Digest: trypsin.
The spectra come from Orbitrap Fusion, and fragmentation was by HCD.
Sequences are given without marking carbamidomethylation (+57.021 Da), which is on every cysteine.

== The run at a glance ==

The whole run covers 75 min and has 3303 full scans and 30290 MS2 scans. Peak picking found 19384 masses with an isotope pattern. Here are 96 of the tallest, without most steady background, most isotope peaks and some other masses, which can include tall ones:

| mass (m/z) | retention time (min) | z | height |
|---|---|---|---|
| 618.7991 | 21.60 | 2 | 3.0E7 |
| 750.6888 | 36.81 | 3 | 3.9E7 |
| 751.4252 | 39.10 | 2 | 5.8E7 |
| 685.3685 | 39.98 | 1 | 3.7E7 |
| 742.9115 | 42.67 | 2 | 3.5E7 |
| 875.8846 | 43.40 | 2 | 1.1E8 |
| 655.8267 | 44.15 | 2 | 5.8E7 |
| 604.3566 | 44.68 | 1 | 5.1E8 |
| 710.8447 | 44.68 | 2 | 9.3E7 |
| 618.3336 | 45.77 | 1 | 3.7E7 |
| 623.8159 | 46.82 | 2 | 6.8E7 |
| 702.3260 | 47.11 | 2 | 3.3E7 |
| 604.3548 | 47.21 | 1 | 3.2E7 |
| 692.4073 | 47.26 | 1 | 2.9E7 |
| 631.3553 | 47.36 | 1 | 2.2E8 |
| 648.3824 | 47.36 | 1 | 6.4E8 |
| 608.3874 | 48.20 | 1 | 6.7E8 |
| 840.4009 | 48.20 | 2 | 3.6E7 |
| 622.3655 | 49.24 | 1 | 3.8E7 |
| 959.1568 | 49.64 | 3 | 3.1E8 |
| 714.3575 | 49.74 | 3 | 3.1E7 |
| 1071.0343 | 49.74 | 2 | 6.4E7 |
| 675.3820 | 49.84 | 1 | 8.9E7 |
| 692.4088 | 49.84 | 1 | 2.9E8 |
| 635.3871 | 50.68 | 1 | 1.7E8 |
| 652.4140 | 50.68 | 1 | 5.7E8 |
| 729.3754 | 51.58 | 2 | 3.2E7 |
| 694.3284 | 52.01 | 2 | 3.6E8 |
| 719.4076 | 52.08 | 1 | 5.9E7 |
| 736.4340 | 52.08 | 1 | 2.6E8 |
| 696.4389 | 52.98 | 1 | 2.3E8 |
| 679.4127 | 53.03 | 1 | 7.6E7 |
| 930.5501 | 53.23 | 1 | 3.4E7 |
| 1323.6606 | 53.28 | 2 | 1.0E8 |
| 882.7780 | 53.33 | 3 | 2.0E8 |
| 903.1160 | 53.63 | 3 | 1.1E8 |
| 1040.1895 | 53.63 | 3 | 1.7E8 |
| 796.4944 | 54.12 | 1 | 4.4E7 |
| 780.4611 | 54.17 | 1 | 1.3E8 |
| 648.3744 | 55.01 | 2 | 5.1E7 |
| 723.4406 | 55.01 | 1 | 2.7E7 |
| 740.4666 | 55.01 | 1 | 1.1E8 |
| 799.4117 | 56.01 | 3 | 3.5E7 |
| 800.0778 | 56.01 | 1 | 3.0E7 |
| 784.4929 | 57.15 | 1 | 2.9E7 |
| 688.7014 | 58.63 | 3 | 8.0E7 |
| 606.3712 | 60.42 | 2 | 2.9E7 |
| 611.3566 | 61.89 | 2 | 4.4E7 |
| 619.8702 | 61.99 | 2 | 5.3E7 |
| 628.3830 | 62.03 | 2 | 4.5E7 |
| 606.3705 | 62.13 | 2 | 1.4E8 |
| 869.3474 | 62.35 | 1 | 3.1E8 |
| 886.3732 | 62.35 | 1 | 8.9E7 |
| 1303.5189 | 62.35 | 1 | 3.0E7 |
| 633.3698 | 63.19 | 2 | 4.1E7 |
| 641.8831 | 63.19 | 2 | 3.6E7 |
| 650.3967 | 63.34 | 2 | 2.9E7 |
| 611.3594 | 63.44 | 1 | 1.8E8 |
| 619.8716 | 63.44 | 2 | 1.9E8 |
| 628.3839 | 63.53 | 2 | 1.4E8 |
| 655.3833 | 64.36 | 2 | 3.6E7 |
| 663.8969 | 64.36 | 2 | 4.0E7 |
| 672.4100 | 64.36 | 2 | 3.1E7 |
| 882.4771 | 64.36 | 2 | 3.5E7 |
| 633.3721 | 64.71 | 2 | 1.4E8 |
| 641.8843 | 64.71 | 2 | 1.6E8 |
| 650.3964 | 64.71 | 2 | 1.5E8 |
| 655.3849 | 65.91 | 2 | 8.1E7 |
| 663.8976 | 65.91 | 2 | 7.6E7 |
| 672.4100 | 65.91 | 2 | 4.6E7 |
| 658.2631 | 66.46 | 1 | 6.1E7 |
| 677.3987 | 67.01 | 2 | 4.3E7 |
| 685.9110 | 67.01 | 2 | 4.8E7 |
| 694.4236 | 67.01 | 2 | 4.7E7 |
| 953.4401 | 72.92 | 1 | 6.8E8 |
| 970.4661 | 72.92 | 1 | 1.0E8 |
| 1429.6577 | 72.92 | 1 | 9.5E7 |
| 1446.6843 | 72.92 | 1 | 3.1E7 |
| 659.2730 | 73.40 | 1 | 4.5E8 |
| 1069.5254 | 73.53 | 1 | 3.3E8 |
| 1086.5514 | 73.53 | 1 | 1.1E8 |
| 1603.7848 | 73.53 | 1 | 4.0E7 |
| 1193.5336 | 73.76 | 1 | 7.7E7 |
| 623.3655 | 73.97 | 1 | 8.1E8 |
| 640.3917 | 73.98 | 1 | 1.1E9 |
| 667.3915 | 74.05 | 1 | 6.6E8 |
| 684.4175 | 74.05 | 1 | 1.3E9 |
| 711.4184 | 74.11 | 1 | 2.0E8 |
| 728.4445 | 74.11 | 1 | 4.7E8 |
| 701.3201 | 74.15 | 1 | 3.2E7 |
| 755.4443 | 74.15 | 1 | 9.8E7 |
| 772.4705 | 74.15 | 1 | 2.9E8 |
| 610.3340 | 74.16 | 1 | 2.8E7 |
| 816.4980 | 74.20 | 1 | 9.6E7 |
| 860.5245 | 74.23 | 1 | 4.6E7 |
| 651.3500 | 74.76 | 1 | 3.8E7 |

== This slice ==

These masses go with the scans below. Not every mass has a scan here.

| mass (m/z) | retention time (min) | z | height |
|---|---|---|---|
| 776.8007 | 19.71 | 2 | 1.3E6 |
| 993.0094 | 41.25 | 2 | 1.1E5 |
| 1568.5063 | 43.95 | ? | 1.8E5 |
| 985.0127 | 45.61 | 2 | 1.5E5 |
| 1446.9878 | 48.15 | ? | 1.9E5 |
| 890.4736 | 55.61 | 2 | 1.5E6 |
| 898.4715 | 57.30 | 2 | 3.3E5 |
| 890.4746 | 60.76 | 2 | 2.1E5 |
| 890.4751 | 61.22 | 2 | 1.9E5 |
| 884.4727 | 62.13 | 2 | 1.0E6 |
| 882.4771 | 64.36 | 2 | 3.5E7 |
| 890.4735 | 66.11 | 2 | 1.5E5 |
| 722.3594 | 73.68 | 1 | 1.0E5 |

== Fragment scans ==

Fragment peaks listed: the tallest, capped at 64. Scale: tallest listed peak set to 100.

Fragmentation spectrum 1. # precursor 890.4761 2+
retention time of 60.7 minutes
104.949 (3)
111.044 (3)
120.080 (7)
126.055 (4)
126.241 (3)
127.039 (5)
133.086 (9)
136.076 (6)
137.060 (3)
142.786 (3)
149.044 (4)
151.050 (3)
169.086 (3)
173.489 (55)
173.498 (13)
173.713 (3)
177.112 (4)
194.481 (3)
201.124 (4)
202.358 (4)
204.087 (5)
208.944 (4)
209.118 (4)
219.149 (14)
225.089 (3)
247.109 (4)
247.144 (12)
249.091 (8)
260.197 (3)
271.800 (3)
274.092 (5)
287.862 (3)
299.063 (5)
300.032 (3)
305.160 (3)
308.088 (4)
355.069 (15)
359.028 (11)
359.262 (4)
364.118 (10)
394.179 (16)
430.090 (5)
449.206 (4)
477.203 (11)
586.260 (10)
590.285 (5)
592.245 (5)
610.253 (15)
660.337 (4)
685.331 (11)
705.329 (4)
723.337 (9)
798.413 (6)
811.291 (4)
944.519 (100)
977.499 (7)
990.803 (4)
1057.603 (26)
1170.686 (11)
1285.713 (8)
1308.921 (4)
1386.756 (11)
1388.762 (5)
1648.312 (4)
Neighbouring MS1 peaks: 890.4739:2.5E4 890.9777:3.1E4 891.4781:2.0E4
Candidate: FVM(+15.99)TDLLP(+15.99)GTWQVLK
Certainty: 65%
Also possible: FVM(+15.99)TDLLPGTW(+15.99)QVLK [5%]; something else [30%]
Peak labels, assuming the first: {"imm. F": 120.080, "a2": 219.149, "internal VM(+15.99)": 247.109, "b2": 247.144, "internal M(+15.99)T": 249.091, "y2": 260.197, "y3": 359.262, "internal M(+15.99)TD": 364.118, "b3": 394.179, "internal M(+15.99)TDL": 477.203, "internal P(+15.99)GTWQ": 586.260, "b5-H2O": 592.245, "b5": 610.253, "internal P(+15.99)GTWQV": 685.331, "b6-H2O": 705.329, "b6": 723.337, "y8": 944.519, "y9": 1057.603, "y10": 1170.686, "y11": 1285.713, "y12": 1386.756}

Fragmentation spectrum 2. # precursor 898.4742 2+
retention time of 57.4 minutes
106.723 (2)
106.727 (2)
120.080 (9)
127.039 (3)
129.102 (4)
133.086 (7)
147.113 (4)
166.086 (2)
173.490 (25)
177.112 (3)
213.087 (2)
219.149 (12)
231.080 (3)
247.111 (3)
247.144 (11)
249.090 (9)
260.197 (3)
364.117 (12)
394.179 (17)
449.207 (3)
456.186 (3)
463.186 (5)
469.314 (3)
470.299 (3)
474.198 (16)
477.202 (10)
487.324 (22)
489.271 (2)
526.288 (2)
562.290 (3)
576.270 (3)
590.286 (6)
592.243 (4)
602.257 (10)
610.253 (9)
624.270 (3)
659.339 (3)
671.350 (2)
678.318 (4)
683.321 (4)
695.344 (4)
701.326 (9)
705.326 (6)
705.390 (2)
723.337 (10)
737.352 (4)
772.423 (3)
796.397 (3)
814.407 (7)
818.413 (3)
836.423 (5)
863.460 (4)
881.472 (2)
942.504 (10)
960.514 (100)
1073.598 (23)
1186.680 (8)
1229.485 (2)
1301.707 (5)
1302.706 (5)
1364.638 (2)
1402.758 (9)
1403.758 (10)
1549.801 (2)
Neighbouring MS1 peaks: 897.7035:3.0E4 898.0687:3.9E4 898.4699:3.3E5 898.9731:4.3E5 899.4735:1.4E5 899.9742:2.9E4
Candidate: FVM(+15.99)TDLLPGTW(+31.99)QVLK
Certainty: 90%
Also possible: none close
Peak labels: {"imm. F": 120.080, "y1-H2O": 129.102, "y1": 147.113, "a2": 219.149, "internal M(+15.99)T-H2O": 231.080, "internal VM(+15.99)": 247.111, "b2": 247.144, "internal M(+15.99)T": 249.090, "y2": 260.197, "internal M(+15.99)TD": 364.117, "b3": 394.179, "internal VM(+15.99)TD": 463.186, "y4-H2O": 469.314, "y4-NH3": 470.299, "internal PGTW(+31.99)": 474.198, "internal M(+15.99)TDL": 477.202, "y4": 487.324, "b5-H2O": 592.243, "internal PGTW(+31.99)Q": 602.257, "b5": 610.253, "b6-CH4SO": 659.339, "a6": 695.344, "internal PGTW(+31.99)QV": 701.326, "b6-H2O": 705.326, "y5": 705.390, "b6": 723.337, "b7-CH4SO": 772.423, "b7-H2O": 818.413, "b7": 836.423, "y7": 863.460, "y8-H2O": 942.504, "y8": 960.514, "y9": 1073.598, "y10": 1186.680, "y11": 1301.707, "y11 iso1": 1302.706, "y12": 1402.758, "y12 iso1": 1403.758, "y13": 1549.801}

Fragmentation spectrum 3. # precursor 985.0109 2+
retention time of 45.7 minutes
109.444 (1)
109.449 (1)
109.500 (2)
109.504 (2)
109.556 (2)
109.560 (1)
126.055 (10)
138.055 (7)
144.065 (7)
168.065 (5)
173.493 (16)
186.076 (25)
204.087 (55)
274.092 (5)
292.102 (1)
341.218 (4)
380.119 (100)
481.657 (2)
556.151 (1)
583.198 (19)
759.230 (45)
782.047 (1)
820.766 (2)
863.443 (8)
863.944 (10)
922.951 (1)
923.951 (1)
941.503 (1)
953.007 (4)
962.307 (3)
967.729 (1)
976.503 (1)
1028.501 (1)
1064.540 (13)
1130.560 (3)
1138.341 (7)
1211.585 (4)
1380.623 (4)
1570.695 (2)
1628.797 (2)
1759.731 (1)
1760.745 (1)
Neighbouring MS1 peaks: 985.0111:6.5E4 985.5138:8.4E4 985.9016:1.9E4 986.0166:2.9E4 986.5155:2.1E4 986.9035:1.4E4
Candidate: no confident match

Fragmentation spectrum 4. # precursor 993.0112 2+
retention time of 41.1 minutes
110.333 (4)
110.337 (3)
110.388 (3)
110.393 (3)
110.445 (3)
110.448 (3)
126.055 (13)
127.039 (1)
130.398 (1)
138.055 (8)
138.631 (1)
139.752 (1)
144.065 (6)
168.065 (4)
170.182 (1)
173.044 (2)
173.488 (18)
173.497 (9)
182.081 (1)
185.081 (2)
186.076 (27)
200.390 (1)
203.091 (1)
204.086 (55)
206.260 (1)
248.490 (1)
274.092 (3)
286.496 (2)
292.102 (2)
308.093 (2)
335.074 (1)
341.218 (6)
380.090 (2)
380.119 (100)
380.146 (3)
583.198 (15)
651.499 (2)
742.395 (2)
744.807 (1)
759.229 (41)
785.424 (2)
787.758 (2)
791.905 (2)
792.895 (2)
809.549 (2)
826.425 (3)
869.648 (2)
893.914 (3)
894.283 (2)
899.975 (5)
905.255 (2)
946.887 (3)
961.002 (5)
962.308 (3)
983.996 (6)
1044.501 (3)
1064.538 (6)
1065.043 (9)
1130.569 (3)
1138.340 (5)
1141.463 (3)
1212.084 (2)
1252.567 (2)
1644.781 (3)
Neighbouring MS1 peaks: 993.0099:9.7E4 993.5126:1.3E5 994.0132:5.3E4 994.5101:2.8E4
Candidate: none found

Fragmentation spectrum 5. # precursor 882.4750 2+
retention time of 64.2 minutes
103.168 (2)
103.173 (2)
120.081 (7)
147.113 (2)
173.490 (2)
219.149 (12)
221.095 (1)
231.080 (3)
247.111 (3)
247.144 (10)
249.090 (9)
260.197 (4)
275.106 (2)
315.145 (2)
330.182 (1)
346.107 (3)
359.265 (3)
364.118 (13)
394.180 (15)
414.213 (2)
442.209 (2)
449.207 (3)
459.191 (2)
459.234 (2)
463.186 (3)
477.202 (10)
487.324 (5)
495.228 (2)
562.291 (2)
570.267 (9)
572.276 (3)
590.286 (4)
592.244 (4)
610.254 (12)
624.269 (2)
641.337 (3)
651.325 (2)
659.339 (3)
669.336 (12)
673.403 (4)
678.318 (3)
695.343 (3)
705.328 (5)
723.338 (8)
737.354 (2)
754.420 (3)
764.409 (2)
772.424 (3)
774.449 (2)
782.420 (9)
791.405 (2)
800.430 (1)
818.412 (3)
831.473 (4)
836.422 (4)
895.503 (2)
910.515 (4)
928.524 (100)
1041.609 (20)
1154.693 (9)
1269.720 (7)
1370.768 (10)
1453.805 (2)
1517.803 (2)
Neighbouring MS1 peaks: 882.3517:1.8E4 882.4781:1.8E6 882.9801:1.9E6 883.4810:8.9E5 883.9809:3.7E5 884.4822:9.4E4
Compared with scan 2, the neutral mass is about 32.00 Da lighter. Shared peaks include scan 2's b2, b3, b5, b6, b7, y1, y2 and y4. Moved by the same mass: scan 2's y5 to 673.403, y7 to 831.473, y8 to 928.524, y9 to 1041.609, y10 to 1154.693.
Candidate: FVM(+15.99)TDLLPGTWQVLK
Certainty: 99%
Also possible: none close
Peak labels: {"imm. F": 120.081, "y1": 147.113, "a2": 219.149, "internal M(+15.99)T-CO": 221.095, "internal M(+15.99)T-H2O": 231.080, "internal VM(+15.99)": 247.111, "b2": 247.144, "internal M(+15.99)T": 249.090, "y2": 260.197, "internal WQ": 315.145, "b3-CH4SO": 330.182, "internal M(+15.99)TD-H2O": 346.107, "y3": 359.265, "internal M(+15.99)TD": 364.118, "b3": 394.180, "internal WQV": 414.213, "internal PGTW": 442.209, "internal VM(+15.99)TD": 463.186, "internal M(+15.99)TDL": 477.202, "y4": 487.324, "b4": 495.228, "internal PGTWQ": 570.267, "b5-H2O": 592.244, "b5": 610.254, "b6-CH4SO": 659.339, "internal PGTWQV": 669.336, "y5": 673.403, "a6": 695.343, "b6-H2O": 705.328, "b6": 723.338, "b7-CH4SO": 772.424, "y6": 774.449, "y14-NH3²⁺": 800.430, "b7-H2O": 818.412, "y7": 831.473, "b7": 836.422, "y8-H2O": 910.515, "y8": 928.524, "y9": 1041.609, "y10": 1154.693, "y11": 1269.720, "y12": 1370.768, "y13-CH4SO": 1453.805, "y13": 1517.803}

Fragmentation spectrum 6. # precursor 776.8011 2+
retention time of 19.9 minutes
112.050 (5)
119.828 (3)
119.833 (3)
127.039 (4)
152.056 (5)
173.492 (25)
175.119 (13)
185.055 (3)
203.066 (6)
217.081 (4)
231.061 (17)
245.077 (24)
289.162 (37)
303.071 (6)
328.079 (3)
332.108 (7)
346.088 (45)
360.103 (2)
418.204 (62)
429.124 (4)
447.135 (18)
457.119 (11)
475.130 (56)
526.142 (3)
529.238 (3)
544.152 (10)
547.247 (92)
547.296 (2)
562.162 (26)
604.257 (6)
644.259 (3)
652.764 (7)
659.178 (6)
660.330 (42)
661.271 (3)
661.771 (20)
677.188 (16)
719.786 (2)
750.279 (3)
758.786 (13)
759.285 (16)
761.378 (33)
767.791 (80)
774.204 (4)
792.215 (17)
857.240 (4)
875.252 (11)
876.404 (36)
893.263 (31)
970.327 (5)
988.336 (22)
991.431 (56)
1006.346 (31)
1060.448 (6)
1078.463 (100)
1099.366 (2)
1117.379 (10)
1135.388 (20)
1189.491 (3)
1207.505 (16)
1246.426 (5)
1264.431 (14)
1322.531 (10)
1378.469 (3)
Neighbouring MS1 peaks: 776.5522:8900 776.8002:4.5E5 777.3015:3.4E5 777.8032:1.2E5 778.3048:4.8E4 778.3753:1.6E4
Candidate: DDDESDDTLEENR
Certainty: 99%
Also possible: none close
Peak labels: {"y1": 175.119, "a2": 203.066, "internal ES": 217.081, "b2": 231.061, "internal DE": 245.077, "y2": 289.162, "b3-H2O": 328.079, "internal DES": 332.108, "b3": 346.088, "internal DDE": 360.103, "y3": 418.204, "a4": 447.135, "b4-H2O": 457.119, "b4": 475.130, "y4-H2O": 529.238, "b5-H2O": 544.152, "y4": 547.247, "b5": 562.162, "y10²⁺": 604.257, "y11-H2O²⁺": 652.764, "b6-H2O": 659.178, "y5": 660.330, "y11²⁺": 661.771, "b6": 677.188, "y6": 761.378, "precursor-H2O²⁺": 767.791, "b7-H2O": 774.204, "b7": 792.215, "b8-H2O": 875.252, "y7": 876.404, "b8": 893.263, "b9-H2O": 988.336, "y8": 991.431, "b9": 1006.346, "y9-H2O": 1060.448, "y9": 1078.463, "b10-H2O": 1117.379, "b10": 1135.388, "y10-H2O": 1189.491, "y10": 1207.505, "b11-H2O": 1246.426, "b11": 1264.431, "y11": 1322.531, "b12": 1378.469}

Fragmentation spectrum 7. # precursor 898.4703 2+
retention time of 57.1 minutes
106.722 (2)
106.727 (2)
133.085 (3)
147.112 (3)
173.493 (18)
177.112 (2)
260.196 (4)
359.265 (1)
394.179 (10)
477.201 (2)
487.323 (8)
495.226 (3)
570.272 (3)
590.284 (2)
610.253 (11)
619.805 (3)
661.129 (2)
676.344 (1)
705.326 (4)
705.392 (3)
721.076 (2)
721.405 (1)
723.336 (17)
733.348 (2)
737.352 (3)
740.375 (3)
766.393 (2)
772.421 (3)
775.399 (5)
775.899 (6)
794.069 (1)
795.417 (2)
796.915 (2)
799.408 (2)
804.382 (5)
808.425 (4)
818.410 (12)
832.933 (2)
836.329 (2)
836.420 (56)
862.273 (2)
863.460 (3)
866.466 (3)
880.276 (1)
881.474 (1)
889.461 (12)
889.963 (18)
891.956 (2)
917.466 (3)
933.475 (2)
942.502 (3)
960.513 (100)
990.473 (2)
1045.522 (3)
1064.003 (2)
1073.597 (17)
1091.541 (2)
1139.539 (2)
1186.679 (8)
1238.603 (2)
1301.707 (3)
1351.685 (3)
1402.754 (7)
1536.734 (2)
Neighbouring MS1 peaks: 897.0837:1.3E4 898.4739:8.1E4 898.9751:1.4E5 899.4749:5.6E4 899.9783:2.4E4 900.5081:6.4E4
Same precursor as scan 2 and at about the same time. Recurring here: that scan's y4, y5, y7, y8, y9, y10, y11 and y12.
Candidate: FVM(+15.99)TDLLPGTW(+31.99)QVLK
Certainty: 90%
Also possible: none close
Peak labels: {"y1": 147.112, "y2": 260.196, "y3": 359.265, "b3": 394.179, "internal M(+15.99)TDL": 477.201, "y4": 487.323, "b4": 495.226, "b5": 610.253, "b6-H2O": 705.326, "y5": 705.392, "b6": 723.336, "y13-H2O²⁺": 766.393, "b7-CH4SO": 772.421, "y13²⁺": 775.399, "y13²⁺ iso1": 775.899, "a7": 808.425, "b7-H2O": 818.410, "b7": 836.420, "y7": 863.460, "precursor-CH4SO²⁺": 866.466, "precursor-H2O²⁺": 889.461, "precursor-H2O²⁺ iso1": 889.963, "b8": 933.475, "y8-H2O": 942.502, "y8": 960.513, "y9": 1073.597, "b10": 1091.541, "y10": 1186.679, "y11": 1301.707, "y12": 1402.754, "b13": 1536.734}

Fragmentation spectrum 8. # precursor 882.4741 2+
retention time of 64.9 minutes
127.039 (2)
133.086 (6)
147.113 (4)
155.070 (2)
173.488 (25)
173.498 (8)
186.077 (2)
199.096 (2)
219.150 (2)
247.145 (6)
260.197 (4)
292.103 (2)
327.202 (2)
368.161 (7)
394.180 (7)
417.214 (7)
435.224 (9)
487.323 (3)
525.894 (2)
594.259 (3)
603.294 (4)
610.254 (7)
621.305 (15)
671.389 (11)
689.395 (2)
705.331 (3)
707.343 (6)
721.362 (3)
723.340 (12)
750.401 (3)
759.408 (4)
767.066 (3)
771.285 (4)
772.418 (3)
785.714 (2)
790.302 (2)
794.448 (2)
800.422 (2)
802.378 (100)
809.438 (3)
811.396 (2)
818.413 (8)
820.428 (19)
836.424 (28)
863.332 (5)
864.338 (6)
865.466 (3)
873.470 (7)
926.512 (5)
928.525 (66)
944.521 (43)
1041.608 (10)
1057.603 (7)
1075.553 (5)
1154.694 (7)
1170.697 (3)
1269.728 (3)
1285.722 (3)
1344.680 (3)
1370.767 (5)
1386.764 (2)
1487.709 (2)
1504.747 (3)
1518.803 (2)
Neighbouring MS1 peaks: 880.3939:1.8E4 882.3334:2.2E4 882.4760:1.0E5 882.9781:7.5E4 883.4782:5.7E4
Same precursor as scan 5. Recurring here: that scan's y1, y2, y4, y8, y9, y10, y11 and y12.
Candidate: FVM(+15.99)TDLLPGTWQVLK
Certainty: 99%
Also possible: none close
Peak labels: {"y1": 147.113, "a2": 219.150, "b2": 247.145, "y2": 260.197, "b3": 394.180, "y4": 487.323, "b5": 610.254, "b6-H2O": 705.331, "b6": 723.340, "y13-H2O²⁺": 750.401, "y13²⁺": 759.408, "y14-NH3²⁺": 800.422, "b7-H2O": 818.413, "b7": 836.424, "precursor-H2O²⁺": 873.470, "y8": 928.525, "y9": 1041.608, "y10": 1154.694, "y11": 1269.728, "y12": 1370.767, "b13": 1504.747}

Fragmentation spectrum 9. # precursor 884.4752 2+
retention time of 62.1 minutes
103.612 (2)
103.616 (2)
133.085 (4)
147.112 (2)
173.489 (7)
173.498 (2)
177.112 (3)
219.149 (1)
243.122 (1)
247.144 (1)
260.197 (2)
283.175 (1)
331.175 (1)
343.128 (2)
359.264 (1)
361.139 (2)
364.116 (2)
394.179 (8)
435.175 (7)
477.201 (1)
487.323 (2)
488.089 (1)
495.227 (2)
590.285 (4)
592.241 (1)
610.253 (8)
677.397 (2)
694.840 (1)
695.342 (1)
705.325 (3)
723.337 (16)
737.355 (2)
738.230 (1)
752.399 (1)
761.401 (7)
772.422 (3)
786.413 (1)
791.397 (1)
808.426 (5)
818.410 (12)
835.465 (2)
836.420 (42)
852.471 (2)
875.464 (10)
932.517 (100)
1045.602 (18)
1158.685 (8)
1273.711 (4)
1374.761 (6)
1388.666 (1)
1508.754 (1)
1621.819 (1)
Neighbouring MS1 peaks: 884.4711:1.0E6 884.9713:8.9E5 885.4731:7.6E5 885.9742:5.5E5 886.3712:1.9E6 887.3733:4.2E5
Against scan 5, this peptide measures about 4.00 Da heavier. Shared peaks include that scan's b4, b5, b6, b7, y1, y2, y3 and y4. Moved by the same mass: scan 5's y5 to 677.397, y7 to 835.465, y8 to 932.517, y9 to 1045.602, y10 to 1158.685.
Candidate: FVM(+15.99)TDLLPGTW(+3.99)QVLK
Certainty: 90%
Also possible: none close
Peak labels: {"y1": 147.112, "a2": 219.149, "b2": 247.144, "y2": 260.197, "y3": 359.264, "internal M(+15.99)TD": 364.116, "b3": 394.179, "internal M(+15.99)TDL": 477.201, "y4": 487.323, "b4": 495.227, "b5-H2O": 592.241, "b5": 610.253, "y5": 677.397, "a6": 695.342, "b6-H2O": 705.325, "b6": 723.337, "y13-H2O²⁺": 752.399, "y13²⁺": 761.401, "b7-CH4SO": 772.422, "a7": 808.426, "b7-H2O": 818.410, "y7": 835.465, "b7": 836.420, "precursor-CH4SO²⁺": 852.471, "precursor-H2O²⁺": 875.464, "y8": 932.517, "y9": 1045.602, "y10": 1158.685, "y11": 1273.711, "y12": 1374.761, "b13": 1508.754, "b14": 1621.819}

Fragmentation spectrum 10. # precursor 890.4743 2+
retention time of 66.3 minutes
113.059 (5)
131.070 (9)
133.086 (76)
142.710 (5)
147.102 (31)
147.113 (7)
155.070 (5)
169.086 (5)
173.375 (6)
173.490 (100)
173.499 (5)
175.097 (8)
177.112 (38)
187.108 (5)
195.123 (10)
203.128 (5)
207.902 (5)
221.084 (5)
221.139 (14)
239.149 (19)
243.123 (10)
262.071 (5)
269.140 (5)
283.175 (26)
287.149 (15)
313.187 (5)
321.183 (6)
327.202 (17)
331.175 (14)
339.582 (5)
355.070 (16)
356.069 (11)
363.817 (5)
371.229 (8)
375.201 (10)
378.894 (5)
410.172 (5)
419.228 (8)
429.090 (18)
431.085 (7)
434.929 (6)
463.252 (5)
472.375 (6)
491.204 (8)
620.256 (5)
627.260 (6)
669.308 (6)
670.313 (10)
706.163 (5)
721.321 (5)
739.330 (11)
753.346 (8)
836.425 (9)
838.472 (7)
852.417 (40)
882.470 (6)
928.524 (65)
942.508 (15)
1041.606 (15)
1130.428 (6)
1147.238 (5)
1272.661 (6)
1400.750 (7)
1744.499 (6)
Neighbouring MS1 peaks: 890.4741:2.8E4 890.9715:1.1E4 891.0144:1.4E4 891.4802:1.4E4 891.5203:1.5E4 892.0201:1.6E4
Candidate: FVM(+31.99)TDLLPGTWQVLK
Certainty: 40%
Also possible: something else [60%]
Peak labels: {"y1": 147.113, "b3": 410.172, "b6-H2O": 721.321, "b6": 739.330, "b7": 852.417, "y8": 928.524, "y9": 1041.606}

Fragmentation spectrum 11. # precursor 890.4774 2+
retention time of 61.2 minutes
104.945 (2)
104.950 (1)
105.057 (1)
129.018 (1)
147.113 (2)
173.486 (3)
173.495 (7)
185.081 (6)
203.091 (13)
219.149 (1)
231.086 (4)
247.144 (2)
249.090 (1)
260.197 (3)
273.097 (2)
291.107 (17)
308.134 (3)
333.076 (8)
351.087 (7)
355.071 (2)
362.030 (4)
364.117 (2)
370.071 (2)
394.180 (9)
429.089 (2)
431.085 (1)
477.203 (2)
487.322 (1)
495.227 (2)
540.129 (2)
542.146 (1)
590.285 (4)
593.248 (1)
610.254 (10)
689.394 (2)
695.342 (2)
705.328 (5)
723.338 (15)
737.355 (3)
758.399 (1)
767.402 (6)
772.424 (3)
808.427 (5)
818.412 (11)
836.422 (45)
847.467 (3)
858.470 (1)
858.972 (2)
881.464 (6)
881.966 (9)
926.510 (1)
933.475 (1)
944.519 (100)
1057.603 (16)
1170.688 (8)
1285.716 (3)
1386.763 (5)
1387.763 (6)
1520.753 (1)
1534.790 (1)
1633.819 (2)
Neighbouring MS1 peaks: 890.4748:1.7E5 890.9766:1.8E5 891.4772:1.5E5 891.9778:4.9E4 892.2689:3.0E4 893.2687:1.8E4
Against scan 5, the neutral mass is about 16.00 Da heavier. Shared peaks include scan 5's b3, b4, b5, b6, b7, y1, y2 and y4. Moved by the same mass: that scan's y5 to 689.394, y7 to 847.467, y8 to 944.519, y9 to 1057.603, y10 to 1170.688.
Candidate: FVM(+15.99)TDLLPGTW(+15.99)QVLK
Certainty: 90%
Also possible: none close
Peak labels: {"y1": 147.113, "a2": 219.149, "b2": 247.144, "internal M(+15.99)T": 249.090, "y2": 260.197, "internal M(+15.99)TD": 364.117, "b3": 394.180, "internal M(+15.99)TDL": 477.203, "y4": 487.322, "b4": 495.227, "b5": 610.254, "y5": 689.394, "a6": 695.342, "b6-H2O": 705.328, "b6": 723.338, "y13-H2O²⁺": 758.399, "y13²⁺": 767.402, "b7-CH4SO": 772.424, "y14-NH3²⁺": 808.427, "b7-H2O": 818.412, "b7": 836.422, "y7": 847.467, "precursor-CH4SO²⁺": 858.470, "precursor-CH4SO²⁺ iso1": 858.972, "precursor-H2O²⁺": 881.464, "precursor-H2O²⁺ iso1": 881.966, "y8-H2O": 926.510, "b8": 933.475, "y8": 944.519, "y9": 1057.603, "y10": 1170.688, "y11": 1285.716, "y12": 1386.763, "y12 iso1": 1387.763, "b13": 1520.753, "b14": 1633.819}

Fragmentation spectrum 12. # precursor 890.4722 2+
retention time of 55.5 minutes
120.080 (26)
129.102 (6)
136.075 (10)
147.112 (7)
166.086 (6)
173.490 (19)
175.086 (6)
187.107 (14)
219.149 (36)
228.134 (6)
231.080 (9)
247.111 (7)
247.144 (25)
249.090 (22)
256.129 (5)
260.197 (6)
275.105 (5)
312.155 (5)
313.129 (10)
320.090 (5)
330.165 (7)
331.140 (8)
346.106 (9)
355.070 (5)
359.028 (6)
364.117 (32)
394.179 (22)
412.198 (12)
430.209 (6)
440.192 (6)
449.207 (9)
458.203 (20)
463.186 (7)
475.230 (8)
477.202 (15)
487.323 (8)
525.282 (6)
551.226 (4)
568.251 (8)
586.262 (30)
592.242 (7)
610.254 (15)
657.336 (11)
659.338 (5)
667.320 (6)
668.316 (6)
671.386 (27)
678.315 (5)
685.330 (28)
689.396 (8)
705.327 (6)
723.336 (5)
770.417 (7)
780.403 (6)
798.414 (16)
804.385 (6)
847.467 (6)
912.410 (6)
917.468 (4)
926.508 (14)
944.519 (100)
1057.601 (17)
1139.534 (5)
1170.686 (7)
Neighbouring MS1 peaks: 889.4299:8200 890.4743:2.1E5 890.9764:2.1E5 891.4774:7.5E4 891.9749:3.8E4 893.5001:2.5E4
The same precursor as scan 11, but 6 min earlier. The peaks in common include that scan's y1, y2, y4, y5, y7, y8, y9 and y10.
Candidate: FVM(+15.99)TDLLPGTW(+15.99)QVLK
Certainty: 85%
Also possible: something else [15%]
Peak labels: {"imm. F": 120.080, "y1-H2O": 129.102, "y1": 147.112, "a2": 219.149, "b2": 247.144, "internal PGT": 256.129, "y2": 260.197, "internal TDL-H2O": 312.155, "internal TDL": 330.165, "internal M(+15.99)TD-H2O": 346.106, "internal M(+15.99)TD": 364.117, "b3": 394.179, "internal W(+15.99)QV": 430.209, "internal PGTW(+15.99)": 458.203, "internal VM(+15.99)TD": 463.186, "internal M(+15.99)TDL": 477.202, "y4": 487.323, "internal PGTW(+15.99)Q": 586.262, "b5-H2O": 592.242, "b5": 610.254, "b6-CH4SO": 659.338, "internal PGTW(+15.99)QV": 685.330, "y5": 689.396, "b6-H2O": 705.327, "b6": 723.336, "y7": 847.467, "y8-H2O": 926.508, "y8": 944.519, "y9": 1057.601, "y10": 1170.686}

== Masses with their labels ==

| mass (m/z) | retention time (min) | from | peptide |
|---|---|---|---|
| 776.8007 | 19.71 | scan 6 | DDDESDDTLEENR |
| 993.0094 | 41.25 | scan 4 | unlabelled |
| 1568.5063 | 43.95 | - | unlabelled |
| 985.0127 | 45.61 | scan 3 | unlabelled |
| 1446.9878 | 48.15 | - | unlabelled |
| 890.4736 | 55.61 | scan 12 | FVM(+15.99)TDLLPGTW(+15.99)QVLK |
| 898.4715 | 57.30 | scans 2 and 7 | FVM(+15.99)TDLLPGTW(+31.99)QVLK |
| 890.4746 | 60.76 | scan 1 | FVM(+15.99)TDLLP(+15.99)GTWQVLK (uncertain) |
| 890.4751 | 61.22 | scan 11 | FVM(+15.99)TDLLPGTW(+15.99)QVLK |
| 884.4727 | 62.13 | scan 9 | FVM(+15.99)TDLLPGTW(+3.99)QVLK |
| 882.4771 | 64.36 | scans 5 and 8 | FVM(+15.99)TDLLPGTWQVLK |
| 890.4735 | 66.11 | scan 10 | FVM(+31.99)TDLLPGTWQVLK (only a guess) |
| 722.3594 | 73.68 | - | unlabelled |